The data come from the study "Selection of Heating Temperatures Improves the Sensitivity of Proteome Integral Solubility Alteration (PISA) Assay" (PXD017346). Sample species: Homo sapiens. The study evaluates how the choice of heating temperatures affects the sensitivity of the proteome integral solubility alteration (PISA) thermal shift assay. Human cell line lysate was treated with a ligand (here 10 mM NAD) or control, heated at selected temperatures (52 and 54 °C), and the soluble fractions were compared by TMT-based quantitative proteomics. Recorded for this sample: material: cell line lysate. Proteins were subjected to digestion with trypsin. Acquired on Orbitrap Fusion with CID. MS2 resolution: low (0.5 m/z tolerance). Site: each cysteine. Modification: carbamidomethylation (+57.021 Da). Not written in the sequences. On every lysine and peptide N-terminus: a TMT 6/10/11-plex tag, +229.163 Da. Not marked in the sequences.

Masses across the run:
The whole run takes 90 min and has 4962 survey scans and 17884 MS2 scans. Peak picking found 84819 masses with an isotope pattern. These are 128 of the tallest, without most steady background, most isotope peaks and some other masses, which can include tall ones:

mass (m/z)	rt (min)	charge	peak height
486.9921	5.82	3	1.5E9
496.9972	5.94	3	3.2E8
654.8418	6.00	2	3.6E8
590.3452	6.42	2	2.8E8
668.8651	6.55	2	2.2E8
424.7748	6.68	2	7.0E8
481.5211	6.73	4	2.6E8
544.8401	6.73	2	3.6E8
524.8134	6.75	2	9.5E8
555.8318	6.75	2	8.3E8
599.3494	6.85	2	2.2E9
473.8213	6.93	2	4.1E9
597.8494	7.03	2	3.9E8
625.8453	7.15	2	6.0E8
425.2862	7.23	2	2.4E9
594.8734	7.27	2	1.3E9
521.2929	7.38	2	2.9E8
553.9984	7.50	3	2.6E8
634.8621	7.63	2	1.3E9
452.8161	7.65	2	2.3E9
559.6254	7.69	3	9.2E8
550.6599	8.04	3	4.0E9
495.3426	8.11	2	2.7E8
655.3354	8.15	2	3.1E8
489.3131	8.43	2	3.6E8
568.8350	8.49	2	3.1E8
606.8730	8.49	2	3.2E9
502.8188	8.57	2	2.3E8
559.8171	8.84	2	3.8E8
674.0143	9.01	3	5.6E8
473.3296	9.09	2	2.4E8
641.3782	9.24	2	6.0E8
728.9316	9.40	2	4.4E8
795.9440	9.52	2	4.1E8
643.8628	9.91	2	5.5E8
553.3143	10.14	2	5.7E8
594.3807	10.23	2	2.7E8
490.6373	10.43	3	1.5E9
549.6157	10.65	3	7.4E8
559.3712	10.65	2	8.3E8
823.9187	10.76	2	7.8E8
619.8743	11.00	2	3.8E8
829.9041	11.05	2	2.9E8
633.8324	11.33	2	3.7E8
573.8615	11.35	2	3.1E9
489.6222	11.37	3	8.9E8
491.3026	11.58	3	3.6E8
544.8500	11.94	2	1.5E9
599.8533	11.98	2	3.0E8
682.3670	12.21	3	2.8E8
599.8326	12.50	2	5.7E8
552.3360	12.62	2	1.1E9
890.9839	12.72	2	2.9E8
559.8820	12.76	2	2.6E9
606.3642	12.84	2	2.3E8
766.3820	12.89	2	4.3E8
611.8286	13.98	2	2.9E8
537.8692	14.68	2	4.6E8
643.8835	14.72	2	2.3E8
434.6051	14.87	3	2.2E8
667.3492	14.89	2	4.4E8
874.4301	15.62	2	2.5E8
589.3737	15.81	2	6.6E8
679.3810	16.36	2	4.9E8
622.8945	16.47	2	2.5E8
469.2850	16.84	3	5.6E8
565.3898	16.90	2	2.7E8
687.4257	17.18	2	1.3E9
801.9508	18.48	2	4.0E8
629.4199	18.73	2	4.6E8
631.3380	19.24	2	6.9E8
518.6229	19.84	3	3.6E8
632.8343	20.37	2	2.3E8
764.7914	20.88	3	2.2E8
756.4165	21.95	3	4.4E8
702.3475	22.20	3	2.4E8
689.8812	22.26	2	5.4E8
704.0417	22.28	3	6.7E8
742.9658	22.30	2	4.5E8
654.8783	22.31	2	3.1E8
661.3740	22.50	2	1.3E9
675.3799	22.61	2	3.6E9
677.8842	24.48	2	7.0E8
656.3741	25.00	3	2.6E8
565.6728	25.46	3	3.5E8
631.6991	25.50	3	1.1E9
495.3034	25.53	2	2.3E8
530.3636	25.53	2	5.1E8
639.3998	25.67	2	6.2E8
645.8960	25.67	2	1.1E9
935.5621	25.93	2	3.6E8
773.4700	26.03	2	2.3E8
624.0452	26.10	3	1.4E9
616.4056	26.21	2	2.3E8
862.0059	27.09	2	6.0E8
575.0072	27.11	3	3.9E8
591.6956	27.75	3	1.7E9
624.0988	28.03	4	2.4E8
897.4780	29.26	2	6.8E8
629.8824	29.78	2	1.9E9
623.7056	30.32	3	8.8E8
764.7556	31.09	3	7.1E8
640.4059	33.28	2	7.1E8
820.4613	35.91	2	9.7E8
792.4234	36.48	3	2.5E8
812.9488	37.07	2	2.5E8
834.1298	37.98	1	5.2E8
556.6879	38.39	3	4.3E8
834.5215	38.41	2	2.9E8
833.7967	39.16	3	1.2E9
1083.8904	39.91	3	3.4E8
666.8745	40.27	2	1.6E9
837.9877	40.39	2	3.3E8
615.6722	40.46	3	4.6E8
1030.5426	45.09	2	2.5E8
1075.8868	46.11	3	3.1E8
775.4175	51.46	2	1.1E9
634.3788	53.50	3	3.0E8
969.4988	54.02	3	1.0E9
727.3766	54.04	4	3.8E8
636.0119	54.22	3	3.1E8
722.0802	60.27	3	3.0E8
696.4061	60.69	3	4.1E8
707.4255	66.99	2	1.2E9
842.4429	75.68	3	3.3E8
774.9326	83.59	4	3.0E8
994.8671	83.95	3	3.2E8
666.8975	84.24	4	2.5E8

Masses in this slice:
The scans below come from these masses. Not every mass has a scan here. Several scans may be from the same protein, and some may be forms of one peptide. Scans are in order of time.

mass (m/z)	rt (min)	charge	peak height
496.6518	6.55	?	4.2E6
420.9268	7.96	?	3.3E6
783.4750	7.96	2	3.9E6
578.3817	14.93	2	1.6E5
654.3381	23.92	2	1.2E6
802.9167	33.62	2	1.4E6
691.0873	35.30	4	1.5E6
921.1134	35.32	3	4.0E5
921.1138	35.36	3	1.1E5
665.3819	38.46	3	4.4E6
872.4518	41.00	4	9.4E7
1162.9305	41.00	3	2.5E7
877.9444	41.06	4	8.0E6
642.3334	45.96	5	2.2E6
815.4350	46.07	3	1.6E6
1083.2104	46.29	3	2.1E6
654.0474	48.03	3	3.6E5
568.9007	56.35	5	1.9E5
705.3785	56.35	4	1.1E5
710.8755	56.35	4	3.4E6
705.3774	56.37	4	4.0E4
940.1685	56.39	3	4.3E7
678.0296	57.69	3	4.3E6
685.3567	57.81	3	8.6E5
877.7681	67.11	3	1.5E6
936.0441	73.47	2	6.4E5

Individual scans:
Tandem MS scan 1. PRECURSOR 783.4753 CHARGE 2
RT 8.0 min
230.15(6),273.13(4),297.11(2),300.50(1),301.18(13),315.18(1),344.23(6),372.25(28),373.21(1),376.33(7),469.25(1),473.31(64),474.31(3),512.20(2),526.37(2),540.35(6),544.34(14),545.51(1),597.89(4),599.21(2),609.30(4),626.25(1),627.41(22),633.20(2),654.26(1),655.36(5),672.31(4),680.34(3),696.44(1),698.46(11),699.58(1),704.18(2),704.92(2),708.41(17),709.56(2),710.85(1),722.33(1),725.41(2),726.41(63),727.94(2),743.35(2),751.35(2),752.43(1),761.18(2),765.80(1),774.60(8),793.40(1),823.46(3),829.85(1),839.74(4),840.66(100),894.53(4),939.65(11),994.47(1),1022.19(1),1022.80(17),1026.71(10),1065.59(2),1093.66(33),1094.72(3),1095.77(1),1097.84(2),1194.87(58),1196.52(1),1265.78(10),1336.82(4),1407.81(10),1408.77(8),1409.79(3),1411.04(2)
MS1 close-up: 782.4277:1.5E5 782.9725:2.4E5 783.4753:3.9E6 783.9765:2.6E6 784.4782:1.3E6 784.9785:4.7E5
Peak annotations:
  376.33 y(1)
  473.31 y(2)
  544.34 y(3)
  672.31 y(4)
  840.66 y(6)
  939.65 y(7)
  1026.71 y(8)
  1097.84 y(9)
  1194.87 y(10)
  597.89 y(10)^2
  1265.78 y(11)
  301.18 b(1)
  372.25 b(2)
  540.35 b(4)
  627.41 b(5)
  726.41 b(6)
  894.53 b(8)
  1022.80 b(9)
  1093.66 b(10)
  655.36 y(4)-NH3
  609.30 b(5)-H2O
  708.41 b(6)-H2O
  273.13 a(1)
  344.23 a(2)
  599.21 a(5)
  698.46 a(6)
  774.60 parent-H2O^2
  373.21 b(2) iso1
  474.31 y(2) iso1
  545.51 y(3) iso1
  709.56 b(6)-H2O iso1
  1094.72 b(10) iso1
Call: AAPASVPAQAPK
How sure: 0.99
Source protein: Large ribosomal subunit protein eL29 (RPL29, P47914)

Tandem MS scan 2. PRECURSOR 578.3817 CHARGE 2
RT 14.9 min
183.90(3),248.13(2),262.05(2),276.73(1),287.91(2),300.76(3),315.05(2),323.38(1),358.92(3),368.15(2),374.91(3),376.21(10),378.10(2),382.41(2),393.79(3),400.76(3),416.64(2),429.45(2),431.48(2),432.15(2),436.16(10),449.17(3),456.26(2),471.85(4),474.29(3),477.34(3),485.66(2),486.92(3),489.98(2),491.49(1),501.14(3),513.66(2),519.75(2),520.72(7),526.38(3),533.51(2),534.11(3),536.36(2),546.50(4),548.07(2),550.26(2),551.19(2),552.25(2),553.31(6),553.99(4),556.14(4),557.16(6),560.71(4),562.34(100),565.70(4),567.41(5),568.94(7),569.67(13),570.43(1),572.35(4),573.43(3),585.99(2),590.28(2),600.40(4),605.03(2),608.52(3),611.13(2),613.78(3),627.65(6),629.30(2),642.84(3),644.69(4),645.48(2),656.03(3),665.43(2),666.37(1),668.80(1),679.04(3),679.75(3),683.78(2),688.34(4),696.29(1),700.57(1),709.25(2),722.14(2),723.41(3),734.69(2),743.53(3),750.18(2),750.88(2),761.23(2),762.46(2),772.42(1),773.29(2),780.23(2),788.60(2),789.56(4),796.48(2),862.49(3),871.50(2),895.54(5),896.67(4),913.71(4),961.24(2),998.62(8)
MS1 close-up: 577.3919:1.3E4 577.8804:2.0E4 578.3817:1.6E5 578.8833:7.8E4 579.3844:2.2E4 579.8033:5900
Peak annotations: -
Call: no peptide assigned

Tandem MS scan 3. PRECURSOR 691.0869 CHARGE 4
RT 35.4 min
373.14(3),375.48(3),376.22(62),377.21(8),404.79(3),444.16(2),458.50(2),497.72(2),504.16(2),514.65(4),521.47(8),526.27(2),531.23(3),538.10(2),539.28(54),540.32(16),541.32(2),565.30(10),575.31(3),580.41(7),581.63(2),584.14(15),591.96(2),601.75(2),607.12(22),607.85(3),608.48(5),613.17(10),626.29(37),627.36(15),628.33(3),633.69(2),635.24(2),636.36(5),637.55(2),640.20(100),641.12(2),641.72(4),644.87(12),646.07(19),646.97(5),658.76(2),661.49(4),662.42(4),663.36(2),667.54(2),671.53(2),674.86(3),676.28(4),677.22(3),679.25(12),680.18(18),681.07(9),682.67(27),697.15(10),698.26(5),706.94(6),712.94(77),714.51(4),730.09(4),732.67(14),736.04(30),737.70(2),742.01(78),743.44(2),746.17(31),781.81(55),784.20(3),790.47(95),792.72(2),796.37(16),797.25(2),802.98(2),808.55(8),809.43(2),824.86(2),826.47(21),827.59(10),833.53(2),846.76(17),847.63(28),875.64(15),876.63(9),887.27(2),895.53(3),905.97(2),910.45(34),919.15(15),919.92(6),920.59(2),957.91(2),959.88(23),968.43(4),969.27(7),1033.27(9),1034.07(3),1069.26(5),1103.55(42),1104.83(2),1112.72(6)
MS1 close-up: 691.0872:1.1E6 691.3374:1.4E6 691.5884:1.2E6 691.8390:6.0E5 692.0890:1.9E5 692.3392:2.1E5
Peak annotations:
  376.22 y(1)
  539.28 y(2)
  626.29 y(3)
  697.15 y(4)
  826.47 y(5)
  644.87 b(10)^2
  746.17 b(12)^2
  781.81 b(13)^2
  846.76 b(14)^2
  875.64 b(15)^2
  919.15 b(16)^2
  1033.27 b(18)^2
  377.21 y(1) iso1
  540.32 y(2) iso1
  627.36 y(3) iso1
  698.26 y(4) iso1
  827.59 y(5) iso1
Call: ASSHSTDLMEAMAMGSVEASYK
How sure: 0.99
Source protein: Isoform M1 of Pyruvate kinase PKM (PKM, P14618-2)

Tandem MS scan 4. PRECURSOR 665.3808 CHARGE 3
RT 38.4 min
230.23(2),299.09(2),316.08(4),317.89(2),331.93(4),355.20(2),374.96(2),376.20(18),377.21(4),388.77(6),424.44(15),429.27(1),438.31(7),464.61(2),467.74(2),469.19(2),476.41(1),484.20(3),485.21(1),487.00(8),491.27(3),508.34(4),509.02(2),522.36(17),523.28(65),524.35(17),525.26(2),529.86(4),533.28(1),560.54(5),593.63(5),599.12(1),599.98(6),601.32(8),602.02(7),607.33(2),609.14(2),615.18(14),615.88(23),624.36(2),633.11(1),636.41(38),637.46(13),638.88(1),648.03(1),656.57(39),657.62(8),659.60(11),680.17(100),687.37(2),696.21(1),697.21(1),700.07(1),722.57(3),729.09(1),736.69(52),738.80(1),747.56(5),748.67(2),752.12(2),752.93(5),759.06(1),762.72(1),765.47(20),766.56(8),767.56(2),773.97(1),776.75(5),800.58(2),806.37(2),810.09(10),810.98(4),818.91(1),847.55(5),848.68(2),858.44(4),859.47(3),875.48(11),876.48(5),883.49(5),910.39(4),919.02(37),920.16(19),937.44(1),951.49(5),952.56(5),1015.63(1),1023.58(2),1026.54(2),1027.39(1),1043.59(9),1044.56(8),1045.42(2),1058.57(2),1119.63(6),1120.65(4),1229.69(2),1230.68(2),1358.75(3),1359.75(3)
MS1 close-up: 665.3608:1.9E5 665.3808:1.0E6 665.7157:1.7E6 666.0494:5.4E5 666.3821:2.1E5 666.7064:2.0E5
Peak annotations:
  376.20 y(1)
  523.28 y(2)
  636.41 y(3)
  765.47 y(4)
  951.49 y(5)
  1119.63 y(7)
  560.54 y(7)^2
  388.77 b(4)^2
  875.48 b(5)
  438.31 b(5)^2
  487.00 b(6)^2
  1043.59 b(7)
  522.36 b(7)^2
  1229.69 b(8)
  615.18 b(8)^2
  1358.75 b(9)
  680.17 b(9)^2
  736.69 b(10)^2
  810.09 b(11)^2
  858.44 b(5)-NH3
  1026.54 b(7)-NH3
  601.32 y(8)-NH3^2 or y(8)-H2O^2
  659.60 parent-H2O^3
  524.35 y(2) iso1
  637.46 y(3) iso1
  766.56 y(4) iso1
  876.48 b(5) iso1
  1027.39 b(7)-NH3 iso1
  1120.65 y(7) iso1
  1230.68 b(8) iso1
  1359.75 b(9) iso1
Call: FRENVPAWEIFK
How sure: 0.99
Source protein: RNA helicase aquarius (AQR, O60306)

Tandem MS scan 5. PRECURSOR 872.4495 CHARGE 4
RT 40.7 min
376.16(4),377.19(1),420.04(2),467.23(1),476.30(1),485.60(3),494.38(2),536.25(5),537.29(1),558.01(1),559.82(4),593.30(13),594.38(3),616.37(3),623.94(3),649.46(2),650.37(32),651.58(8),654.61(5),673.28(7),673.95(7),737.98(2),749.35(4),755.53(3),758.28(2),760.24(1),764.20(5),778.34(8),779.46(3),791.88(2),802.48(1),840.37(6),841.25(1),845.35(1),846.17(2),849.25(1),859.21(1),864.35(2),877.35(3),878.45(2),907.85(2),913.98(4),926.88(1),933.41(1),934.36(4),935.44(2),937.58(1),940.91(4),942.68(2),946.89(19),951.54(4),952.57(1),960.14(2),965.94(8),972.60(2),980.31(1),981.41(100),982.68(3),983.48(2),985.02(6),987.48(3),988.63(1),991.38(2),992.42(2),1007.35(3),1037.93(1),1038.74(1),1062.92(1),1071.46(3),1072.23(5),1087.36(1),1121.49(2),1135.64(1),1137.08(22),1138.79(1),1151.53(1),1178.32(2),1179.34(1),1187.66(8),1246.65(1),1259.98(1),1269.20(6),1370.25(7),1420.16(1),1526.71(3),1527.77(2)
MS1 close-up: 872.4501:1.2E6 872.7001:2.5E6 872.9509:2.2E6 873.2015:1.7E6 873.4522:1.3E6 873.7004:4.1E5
Peak annotations:
  376.16 y(1)
  536.25 y(2)
  593.30 y(3)
  650.37 y(4)
  749.35 y(5)
  951.54 y(7)
  1526.71 y(12)
  942.68 y(13)^2
  1071.46 y(15)^2
  987.48 b(7)
  981.41 b(13)^2
  1137.08 b(16)^2
  377.19 y(1) iso1
  594.38 y(3) iso1
  952.57 y(7) iso1
  988.63 b(7) iso1
  1527.77 y(12) iso1
Call: IDPTVTMMQVEEKPDVTYSDVGGCK
How sure: 0.99
Source protein: 26S proteasome regulatory subunit 7 (PSMC2, P35998)

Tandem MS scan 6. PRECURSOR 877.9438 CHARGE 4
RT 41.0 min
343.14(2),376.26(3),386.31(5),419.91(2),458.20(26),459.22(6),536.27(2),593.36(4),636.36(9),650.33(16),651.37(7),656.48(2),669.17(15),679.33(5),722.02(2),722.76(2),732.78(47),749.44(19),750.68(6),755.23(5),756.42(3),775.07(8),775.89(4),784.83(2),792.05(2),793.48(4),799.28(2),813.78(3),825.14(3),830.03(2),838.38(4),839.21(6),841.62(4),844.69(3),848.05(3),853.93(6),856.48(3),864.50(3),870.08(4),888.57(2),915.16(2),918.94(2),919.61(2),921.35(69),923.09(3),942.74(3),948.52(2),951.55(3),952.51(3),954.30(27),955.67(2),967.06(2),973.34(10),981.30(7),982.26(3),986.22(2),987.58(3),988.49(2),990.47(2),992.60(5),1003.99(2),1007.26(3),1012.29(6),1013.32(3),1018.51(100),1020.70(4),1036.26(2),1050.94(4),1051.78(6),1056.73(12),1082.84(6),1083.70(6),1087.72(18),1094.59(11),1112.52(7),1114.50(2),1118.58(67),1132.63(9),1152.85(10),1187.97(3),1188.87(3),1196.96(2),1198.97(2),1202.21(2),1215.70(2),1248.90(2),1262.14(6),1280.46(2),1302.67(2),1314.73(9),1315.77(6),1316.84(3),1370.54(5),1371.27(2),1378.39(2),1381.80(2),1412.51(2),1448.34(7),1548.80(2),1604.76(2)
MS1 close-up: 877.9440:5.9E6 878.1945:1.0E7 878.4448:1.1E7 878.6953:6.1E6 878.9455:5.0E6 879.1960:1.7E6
Against scan 5, the neutral mass is about 21.98 Da heavier. The peaks in common include scan 5's b(7), y(1), y(2), y(3), y(4), y(5) and y(7). Shifted by that mass: scan 5's y(12) to 1548.80.
Peak annotations:
  376.26 y(1)
  536.27 y(2)
  593.36 y(3)
  650.33 y(4)
  749.44 y(5)
  864.50 y(6)
  951.55 y(7)
  1114.50 y(8)
  1314.73 y(10)
  1548.80 y(12)
  775.07 y(12)^2
  636.36 y(13)^3
  1018.51 y(14)^2
  458.20 b(2)
  656.48 b(4)
  856.48 b(6)
  987.58 b(7)
  1118.58 b(8)
  459.22 b(2) iso1
  651.37 y(4) iso1
  988.49 b(7) iso1
  1315.77 y(10) iso1
Call: IDPTVTMMQVEEKPDVTYSDVGGCK plus a sodium ion in place of a proton (+21.982 Da), site not determined
How sure: 0.90
Source protein: 26S proteasome regulatory subunit 7 (PSMC2, P35998)

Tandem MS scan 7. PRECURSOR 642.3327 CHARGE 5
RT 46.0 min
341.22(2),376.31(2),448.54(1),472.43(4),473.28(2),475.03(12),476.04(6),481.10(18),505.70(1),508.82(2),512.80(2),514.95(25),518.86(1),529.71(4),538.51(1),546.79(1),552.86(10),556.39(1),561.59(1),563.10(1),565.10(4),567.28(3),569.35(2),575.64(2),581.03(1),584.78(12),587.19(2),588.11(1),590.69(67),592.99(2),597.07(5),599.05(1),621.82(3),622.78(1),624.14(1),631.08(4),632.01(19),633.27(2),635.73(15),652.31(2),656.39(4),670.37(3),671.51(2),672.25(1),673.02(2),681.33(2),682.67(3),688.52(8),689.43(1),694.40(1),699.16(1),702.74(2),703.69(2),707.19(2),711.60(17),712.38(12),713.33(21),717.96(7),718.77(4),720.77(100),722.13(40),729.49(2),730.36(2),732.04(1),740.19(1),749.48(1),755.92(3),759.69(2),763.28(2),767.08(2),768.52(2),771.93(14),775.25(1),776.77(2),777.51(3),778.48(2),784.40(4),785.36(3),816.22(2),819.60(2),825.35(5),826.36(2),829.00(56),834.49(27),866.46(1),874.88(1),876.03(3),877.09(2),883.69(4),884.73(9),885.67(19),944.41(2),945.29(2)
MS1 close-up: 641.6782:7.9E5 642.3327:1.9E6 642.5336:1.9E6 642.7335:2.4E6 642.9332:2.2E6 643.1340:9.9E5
Peak annotations: -
Call: not identified

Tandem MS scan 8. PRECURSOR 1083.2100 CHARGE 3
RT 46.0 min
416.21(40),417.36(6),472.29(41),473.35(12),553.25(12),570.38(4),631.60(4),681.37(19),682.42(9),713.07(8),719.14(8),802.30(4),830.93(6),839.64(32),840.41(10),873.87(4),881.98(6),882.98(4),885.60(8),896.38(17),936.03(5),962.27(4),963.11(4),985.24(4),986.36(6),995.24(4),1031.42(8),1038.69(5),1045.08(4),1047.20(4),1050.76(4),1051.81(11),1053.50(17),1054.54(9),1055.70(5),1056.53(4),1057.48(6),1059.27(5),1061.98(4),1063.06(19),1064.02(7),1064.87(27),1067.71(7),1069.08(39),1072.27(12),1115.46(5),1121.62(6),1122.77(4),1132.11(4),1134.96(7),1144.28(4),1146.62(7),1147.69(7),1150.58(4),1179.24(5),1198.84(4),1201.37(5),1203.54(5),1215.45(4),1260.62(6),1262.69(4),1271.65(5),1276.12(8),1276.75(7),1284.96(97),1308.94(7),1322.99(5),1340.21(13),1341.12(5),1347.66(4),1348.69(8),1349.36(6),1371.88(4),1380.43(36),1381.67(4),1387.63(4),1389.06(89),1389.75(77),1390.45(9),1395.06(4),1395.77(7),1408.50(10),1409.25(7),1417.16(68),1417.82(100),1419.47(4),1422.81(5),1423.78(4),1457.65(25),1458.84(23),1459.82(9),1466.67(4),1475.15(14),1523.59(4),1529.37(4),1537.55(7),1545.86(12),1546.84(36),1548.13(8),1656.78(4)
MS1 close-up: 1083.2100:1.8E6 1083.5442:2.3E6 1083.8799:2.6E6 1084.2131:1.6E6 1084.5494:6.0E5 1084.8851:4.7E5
Peak annotations: -
Call: none found

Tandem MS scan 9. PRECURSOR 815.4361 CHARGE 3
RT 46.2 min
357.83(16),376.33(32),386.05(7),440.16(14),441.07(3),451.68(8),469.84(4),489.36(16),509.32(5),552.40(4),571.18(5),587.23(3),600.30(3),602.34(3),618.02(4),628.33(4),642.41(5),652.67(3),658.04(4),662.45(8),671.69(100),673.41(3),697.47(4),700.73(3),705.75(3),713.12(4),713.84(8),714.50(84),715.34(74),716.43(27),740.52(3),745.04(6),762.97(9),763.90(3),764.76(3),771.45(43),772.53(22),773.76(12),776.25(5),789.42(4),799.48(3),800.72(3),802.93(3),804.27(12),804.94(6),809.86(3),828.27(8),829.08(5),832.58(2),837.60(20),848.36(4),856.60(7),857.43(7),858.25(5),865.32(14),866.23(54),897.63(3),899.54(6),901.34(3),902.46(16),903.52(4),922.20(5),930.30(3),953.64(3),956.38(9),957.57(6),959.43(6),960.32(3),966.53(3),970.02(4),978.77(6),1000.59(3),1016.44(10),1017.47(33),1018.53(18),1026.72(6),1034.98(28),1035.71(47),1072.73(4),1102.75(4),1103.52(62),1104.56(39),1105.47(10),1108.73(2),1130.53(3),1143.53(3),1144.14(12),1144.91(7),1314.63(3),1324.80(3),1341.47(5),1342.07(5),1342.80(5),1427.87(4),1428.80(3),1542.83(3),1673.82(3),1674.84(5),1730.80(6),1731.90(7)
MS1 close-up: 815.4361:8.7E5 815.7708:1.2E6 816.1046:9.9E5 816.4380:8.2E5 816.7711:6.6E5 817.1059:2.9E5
Peak annotations:
  376.33 y(1)
  489.36 y(2)
  357.83 y(4)^2
  771.45 y(5)
  902.46 y(6)
  451.68 y(6)^2
  1017.47 y(7)
  1130.53 y(8)
  671.69 y(10)^2
  745.04 y(11)^2
  865.32 y(14)^2
  922.20 y(15)^2
  602.34 b(3)
  899.54 b(6)
  956.38 b(7)
  1103.52 b(8)
  1314.63 b(10)
  1542.83 b(12)
  1673.82 b(13)
  837.60 b(13)^2
  1730.80 b(14)
  866.23 b(14)^2
  762.97 b(12)-H2O^2
  828.27 b(13)-H2O^2
  714.50 y(4) or b(11)^2
  772.53 y(5) iso1
  903.52 y(6) iso1
  957.57 b(7) iso1
  1018.53 y(7) iso1
  1104.56 b(8) iso1
  1731.90 b(14) iso1
Call: EDQLPSGFPNIDMGPQLK
How sure: 0.99
Source protein: Receptor-type tyrosine-protein phosphatase S (PTPRS, Q13332)

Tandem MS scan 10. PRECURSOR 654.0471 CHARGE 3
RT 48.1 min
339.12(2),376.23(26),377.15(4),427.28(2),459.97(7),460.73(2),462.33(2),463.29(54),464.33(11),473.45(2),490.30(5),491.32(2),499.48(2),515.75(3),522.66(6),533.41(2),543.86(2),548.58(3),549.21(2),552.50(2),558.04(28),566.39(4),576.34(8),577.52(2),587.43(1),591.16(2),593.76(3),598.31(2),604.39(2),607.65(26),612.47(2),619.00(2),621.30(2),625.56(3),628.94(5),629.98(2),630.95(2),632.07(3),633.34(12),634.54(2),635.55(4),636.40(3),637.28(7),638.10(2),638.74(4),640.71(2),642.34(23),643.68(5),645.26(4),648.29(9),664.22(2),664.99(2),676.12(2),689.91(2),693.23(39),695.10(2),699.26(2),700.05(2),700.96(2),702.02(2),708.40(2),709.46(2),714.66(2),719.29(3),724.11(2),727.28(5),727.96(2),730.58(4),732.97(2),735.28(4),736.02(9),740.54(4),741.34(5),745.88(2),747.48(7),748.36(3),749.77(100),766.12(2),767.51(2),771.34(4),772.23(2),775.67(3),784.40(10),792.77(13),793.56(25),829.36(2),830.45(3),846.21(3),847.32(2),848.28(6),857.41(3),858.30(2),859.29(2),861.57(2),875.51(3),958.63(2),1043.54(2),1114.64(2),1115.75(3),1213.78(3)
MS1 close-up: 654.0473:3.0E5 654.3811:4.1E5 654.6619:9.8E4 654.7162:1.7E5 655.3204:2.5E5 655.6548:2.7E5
Peak annotations:
  376.23 y(1)
  463.29 y(2)
  576.34 y(3)
  633.34 y(4)
  747.48 y(5)
  857.41 b(6)
  1114.64 b(8)
  558.04 b(8)^2
  1213.78 b(9)
  607.65 b(9)^2
  693.23 b(11)^2
  749.77 b(12)^2
  792.77 b(13)^2
  784.40 b(13)-H2O^2 or b(13)-NH3^2
  648.29 parent-H2O^3
  377.15 y(1) iso1
  464.33 y(2) iso1
  577.52 y(3) iso1
  748.36 y(5) iso1
  858.30 b(6) iso1
Call: LTADINWAVNGISK
How sure: 0.99
Source protein: DNA-directed RNA polymerase I subunit RPA2 (POLR1B, Q9H9Y6)

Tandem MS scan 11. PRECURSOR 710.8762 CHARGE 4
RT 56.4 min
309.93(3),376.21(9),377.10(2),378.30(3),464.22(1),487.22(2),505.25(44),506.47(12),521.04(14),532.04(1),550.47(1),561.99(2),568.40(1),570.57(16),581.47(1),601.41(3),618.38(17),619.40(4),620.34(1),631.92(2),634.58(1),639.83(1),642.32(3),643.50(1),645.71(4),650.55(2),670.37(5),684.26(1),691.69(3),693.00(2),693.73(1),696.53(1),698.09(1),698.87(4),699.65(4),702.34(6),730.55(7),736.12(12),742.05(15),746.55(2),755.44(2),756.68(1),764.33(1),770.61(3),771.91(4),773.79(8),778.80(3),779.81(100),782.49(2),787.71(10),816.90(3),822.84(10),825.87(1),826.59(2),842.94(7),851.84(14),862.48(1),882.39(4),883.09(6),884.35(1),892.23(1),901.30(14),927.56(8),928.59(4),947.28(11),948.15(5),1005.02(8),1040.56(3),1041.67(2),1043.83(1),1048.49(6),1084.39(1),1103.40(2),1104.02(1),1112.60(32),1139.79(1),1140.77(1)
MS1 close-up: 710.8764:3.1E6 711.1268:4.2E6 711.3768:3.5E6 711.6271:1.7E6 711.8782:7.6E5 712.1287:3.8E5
Peak annotations:
  376.21 y(1)
  505.25 y(2)
  618.38 y(3)
  730.55 y(10)^2
  787.71 y(11)^2
  851.84 y(12)^2
  901.30 y(13)^2
  642.32 b(4)
  755.44 b(5)
  927.56 b(7)
  1040.56 b(8)
  521.04 b(8)^2
  570.57 b(9)^2
  947.28 b(15)^2
  601.41 y(3)-NH3
  377.10 y(1) iso1
  619.40 y(3) iso1
  643.50 b(4) iso1
  928.59 b(7) iso1
  1041.67 b(8) iso1
Call: AVELLGDIVQNCSLEDSQIEK with a sodium ion in place of a proton (+21.982 Da) (unlocalised)
How sure: 0.90
Source protein: Cytochrome b-c1 complex subunit 1, mitochondrial (UQCRC1, P31930)

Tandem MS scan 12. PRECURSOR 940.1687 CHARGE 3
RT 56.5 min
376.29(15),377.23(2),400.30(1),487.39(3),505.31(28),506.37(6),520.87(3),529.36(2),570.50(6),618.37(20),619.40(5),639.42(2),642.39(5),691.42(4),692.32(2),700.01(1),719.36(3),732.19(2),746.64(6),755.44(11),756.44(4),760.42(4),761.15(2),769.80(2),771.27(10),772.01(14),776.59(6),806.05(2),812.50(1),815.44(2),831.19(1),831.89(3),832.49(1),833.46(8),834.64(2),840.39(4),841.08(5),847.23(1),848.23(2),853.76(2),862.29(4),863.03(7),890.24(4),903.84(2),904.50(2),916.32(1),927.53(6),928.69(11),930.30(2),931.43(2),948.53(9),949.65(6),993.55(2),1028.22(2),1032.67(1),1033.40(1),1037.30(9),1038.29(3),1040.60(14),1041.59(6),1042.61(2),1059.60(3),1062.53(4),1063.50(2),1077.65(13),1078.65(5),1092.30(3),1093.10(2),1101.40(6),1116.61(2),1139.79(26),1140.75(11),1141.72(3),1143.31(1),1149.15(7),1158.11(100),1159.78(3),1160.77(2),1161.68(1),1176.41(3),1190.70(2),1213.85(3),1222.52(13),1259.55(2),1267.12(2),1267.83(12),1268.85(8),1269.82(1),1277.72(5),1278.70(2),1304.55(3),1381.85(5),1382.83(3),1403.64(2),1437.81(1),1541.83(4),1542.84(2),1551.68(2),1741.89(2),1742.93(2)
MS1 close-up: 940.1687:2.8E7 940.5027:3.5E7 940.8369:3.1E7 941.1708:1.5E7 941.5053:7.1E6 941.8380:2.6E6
Compared with scan 11, the neutral mass is about 21.99 Da lighter. Shared peaks include scan 11's b(4), b(5), b(7), b(8), y(1), y(2) and y(3). Shifted by that mass, divided by the ion's charge: scan 11's y(10)^2 to 719.36, y(11)^2 to 776.59, y(12)^2 to 840.39.
Peak annotations:
  376.29 y(1)
  505.31 y(2)
  618.37 y(3)
  833.46 y(5)
  948.53 y(6)
  1077.65 y(7)
  1277.72 y(9)
  639.42 y(9)^2
  719.36 y(10)^2
  776.59 y(11)^2
  840.39 y(12)^2
  529.36 b(3)
  642.39 b(4)
  755.44 b(5)
  927.53 b(7)
  1040.60 b(8)
  1139.79 b(9)
  1267.83 b(10)
  1381.85 b(11)
  691.42 b(11)^2
  1541.83 b(12)
  771.27 b(12)^2
  1741.89 b(14)
  1037.30 b(17)^2
  1222.52 b(20)^2
  487.39 y(2)-H2O
  1059.60 y(7)-H2O
  377.23 y(1) iso1
  506.37 y(2) iso1
  619.40 y(3) iso1
  756.44 b(5) iso1
  834.64 y(5) iso1
  949.65 y(6) iso1
  1041.59 b(8) iso1
  1078.65 y(7) iso1
  1140.75 b(9) iso1
  1268.85 b(10) iso1
  1278.70 y(9) iso1
  1382.83 b(11) iso1
  1542.84 b(12) iso1
  1742.93 b(14) iso1
Call: AVELLGDIVQNCSLEDSQIEK
How sure: 0.99
Source protein: Cytochrome b-c1 complex subunit 1, mitochondrial (UQCRC1, P31930)

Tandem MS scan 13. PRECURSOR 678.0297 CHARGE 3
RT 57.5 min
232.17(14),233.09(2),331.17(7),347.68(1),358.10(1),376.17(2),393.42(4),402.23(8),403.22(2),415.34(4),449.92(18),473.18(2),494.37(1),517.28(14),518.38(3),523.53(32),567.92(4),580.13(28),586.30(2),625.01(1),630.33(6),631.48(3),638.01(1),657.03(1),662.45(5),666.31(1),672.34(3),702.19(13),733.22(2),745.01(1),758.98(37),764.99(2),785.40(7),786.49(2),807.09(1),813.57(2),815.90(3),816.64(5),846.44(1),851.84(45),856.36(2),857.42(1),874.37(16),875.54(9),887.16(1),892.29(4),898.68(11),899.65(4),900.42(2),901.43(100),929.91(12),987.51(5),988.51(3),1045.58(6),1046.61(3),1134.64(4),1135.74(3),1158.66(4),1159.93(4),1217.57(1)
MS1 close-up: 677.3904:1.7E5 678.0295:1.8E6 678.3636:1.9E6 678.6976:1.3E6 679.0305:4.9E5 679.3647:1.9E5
Peak annotations:
  232.17 y(2)
  331.17 y(3)
  402.23 y(4)
  517.28 y(5)
  630.33 y(6)
  874.37 y(8)
  987.51 y(9)
  1134.64 y(10)
  567.92 y(10)^2
  415.34 b(2)
  672.34 b(4)
  785.40 b(5)
  898.68 b(6)
  449.92 b(6)^2
  1045.58 b(7)
  523.53 b(7)^2
  1158.66 b(8)
  580.13 b(8)^2
  702.19 b(10)^2
  815.90 b(12)^2
  851.84 b(13)^2
  901.43 b(14)^2
  929.91 b(15)^2
  856.36 y(8)-H2O
  403.22 y(4) iso1
  518.38 y(5) iso1
  631.48 y(6) iso1
  786.49 b(5) iso1
  857.42 y(8)-H2O iso1
  875.54 y(8) iso1
  899.65 b(6) iso1
  988.51 y(9) iso1
  1046.61 b(7) iso1
  1135.74 y(10) iso1
Call: NAPCILFIDEIDAVGR
How sure: 0.99
Source protein: Mitochondrial inner membrane m-AAA protease component AFG3L2 (AFG3L2, Q9Y4W6)

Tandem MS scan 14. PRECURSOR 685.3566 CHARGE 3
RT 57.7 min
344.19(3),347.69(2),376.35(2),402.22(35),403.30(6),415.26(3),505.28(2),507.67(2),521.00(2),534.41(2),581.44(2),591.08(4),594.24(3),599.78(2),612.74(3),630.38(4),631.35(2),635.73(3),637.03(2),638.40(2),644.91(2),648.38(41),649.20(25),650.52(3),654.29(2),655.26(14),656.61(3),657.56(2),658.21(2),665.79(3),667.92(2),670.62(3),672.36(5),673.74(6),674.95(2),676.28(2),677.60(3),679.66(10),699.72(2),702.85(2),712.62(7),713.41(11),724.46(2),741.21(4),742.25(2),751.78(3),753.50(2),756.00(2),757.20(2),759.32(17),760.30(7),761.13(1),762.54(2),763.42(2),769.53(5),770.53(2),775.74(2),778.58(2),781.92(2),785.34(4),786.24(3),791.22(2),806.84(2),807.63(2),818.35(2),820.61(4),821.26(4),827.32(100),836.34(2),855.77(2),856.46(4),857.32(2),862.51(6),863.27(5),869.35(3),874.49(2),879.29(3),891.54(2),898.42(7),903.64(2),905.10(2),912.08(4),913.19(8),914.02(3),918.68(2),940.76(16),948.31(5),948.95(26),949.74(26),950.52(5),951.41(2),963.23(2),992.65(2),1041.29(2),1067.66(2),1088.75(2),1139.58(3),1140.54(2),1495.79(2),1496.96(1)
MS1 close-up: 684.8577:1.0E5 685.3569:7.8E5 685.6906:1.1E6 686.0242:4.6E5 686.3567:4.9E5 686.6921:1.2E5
Compared with scan 13, this peptide measures about 21.98 Da heavier. Shared peaks include scan 13's b(2), b(4), b(5), b(6), y(4) and y(6). Shifted by that mass, divided by the ion's charge: that scan's b(12)^2 to 827.32, b(13)^2 to 862.51, b(14)^2 to 912.08, b(15)^2 to 940.76.
Peak annotations:
  402.22 y(4)
  630.38 y(6)
  759.32 y(7)
  820.61 y(14)^2
  344.19 b(1)
  415.26 b(2)
  672.36 b(4)
  785.34 b(5)
  898.42 b(6)
  648.38 b(9)^2
  769.53 b(11)^2
  827.32 b(12)^2
  862.51 b(13)^2
  912.08 b(14)^2
  940.76 b(15)^2
  879.29 y(8)-NH3
  655.26 b(4)-NH3
  679.66 parent-H2O^3
  403.30 y(4) iso1
  631.35 y(6) iso1
  760.30 y(7) iso1
Call: NAPCILFIDEIDAVGR plus a sodium ion in place of a proton (+21.982 Da), site not determined
How sure: 0.90
Source protein: Mitochondrial inner membrane m-AAA protease component AFG3L2 (AFG3L2, Q9Y4W6)

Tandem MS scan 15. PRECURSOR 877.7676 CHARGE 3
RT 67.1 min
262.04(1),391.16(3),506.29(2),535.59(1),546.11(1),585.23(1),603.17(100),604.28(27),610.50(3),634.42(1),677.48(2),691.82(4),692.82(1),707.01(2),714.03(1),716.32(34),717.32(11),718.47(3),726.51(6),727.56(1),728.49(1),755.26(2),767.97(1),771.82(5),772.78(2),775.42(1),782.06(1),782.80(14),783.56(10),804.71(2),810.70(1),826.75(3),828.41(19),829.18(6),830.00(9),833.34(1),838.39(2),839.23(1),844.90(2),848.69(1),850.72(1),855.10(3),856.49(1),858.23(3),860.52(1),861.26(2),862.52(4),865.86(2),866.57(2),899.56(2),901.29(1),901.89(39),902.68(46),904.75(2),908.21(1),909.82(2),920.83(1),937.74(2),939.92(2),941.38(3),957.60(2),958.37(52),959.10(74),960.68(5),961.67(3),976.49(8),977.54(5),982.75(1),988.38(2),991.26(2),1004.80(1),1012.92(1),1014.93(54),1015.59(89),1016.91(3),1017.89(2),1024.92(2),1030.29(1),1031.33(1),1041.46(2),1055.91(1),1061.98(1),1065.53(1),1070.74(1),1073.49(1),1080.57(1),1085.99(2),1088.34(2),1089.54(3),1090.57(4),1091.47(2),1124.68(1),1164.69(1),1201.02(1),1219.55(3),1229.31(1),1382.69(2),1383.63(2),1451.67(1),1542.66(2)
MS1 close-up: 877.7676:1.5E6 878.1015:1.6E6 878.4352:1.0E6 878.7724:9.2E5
Peak annotations:
  391.16 y(3)
  603.17 y(5)
  716.32 y(6)
  976.49 y(8)
  1089.54 y(9)
  1090.57 b(8)
  1219.55 b(9)
  691.82 b(10)^2
  828.41 b(12)^2
  901.89 b(13)^2
  958.37 b(14)^2
  1014.93 b(15)^2
  604.28 y(5) iso1
  717.32 y(6) iso1
  977.54 y(8) iso1
  1091.47 b(8) iso1
Call: LATMEDTVEYCLFLIPDESR
How sure: 0.99
Source protein: Protein ecdysoneless homolog (ECD, O95905)

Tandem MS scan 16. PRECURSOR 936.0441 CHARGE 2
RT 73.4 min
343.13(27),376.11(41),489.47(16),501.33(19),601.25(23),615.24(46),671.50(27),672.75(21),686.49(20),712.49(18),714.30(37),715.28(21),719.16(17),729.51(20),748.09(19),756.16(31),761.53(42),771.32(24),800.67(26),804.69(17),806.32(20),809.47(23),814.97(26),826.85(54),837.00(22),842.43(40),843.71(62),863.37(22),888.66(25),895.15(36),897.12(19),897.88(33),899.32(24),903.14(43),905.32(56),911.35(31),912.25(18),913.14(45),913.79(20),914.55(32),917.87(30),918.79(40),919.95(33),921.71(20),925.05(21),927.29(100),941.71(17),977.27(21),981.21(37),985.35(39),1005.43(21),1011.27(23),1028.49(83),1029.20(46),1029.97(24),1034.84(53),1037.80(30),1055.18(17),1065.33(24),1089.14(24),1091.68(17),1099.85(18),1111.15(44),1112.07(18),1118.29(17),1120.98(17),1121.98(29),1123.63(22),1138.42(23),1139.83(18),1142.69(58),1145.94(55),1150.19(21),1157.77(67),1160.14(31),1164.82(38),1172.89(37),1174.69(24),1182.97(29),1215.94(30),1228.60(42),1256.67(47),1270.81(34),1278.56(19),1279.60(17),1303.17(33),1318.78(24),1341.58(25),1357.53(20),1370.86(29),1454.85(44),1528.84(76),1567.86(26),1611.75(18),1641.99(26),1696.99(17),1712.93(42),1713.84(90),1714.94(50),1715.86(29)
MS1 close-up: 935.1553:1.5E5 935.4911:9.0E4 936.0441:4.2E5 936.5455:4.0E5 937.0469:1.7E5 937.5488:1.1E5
Peak annotations:
  601.25 y(5)
  729.51 y(6)
  842.43 y(7)
  941.71 y(8)
  1028.49 y(9)
  1157.77 y(10)
  1256.67 y(11)
  1370.86 y(12)
  1528.84 y(14)
  343.13 b(1)
  501.33 b(3)
  615.24 b(4)
  714.30 b(5)
  843.71 b(6)
  1142.69 b(9)
  1270.81 b(10)
  1341.58 b(11)
  1454.85 b(12)
  1567.86 b(13)
  1696.99 b(14)
  927.29 parent-H2O^2
  715.28 b(5) iso1
Call: LGTNVESVLQAIIER
How sure: 0.99
Source protein: Translation factor GUF1, mitochondrial (GUF1, Q8N442)

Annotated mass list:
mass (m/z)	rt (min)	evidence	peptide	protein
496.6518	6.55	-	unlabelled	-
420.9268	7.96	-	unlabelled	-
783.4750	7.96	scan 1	AAPASVPAQAPK	RPL29
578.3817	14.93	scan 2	unlabelled	-
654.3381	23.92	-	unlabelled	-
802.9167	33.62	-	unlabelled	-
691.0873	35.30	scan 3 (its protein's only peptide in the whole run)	ASSHSTDLMEAMAMGSVEASYK	PKM (rests on one peptide)
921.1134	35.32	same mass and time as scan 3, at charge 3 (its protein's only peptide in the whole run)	ASSHSTDLMEAMAMGSVEASYK	PKM (rests on one peptide)
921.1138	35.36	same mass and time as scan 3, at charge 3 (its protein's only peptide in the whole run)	ASSHSTDLMEAMAMGSVEASYK	PKM (rests on one peptide)
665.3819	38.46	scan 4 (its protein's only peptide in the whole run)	FRENVPAWEIFK	AQR (rests on one peptide)
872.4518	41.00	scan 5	IDPTVTMMQVEEKPDVTYSDVGGCK	PSMC2
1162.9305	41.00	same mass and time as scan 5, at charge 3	IDPTVTMMQVEEKPDVTYSDVGGCK	PSMC2
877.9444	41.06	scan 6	IDPTVTMMQVEEKPDVTYSDVGGCK and a sodium ion in place of a proton (+21.982 Da), position not fixed by the fragments	PSMC2
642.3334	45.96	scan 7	unlabelled	-
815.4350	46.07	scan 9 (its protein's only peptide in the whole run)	EDQLPSGFPNIDMGPQLK	PTPRS (rests on one peptide)
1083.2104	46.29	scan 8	unlabelled	-
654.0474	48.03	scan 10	LTADINWAVNGISK	POLR1B
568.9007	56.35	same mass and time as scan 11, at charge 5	AVELLGDIVQNCSLEDSQIEK with a sodium ion in place of a proton (+21.982 Da) (unlocalised)	UQCRC1
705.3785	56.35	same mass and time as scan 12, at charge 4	AVELLGDIVQNCSLEDSQIEK	UQCRC1
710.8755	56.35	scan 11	AVELLGDIVQNCSLEDSQIEK with a sodium ion in place of a proton (+21.982 Da) (unlocalised)	UQCRC1
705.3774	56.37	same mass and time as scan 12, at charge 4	AVELLGDIVQNCSLEDSQIEK	UQCRC1
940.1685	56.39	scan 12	AVELLGDIVQNCSLEDSQIEK	UQCRC1
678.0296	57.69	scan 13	NAPCILFIDEIDAVGR	AFG3L2
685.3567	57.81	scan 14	NAPCILFIDEIDAVGR with a sodium ion in place of a proton (+21.982 Da) (unlocalised)	AFG3L2
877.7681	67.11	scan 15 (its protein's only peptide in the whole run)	LATMEDTVEYCLFLIPDESR	ECD (rests on one peptide)
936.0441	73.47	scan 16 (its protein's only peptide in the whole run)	LGTNVESVLQAIIER	GUF1 (rests on one peptide)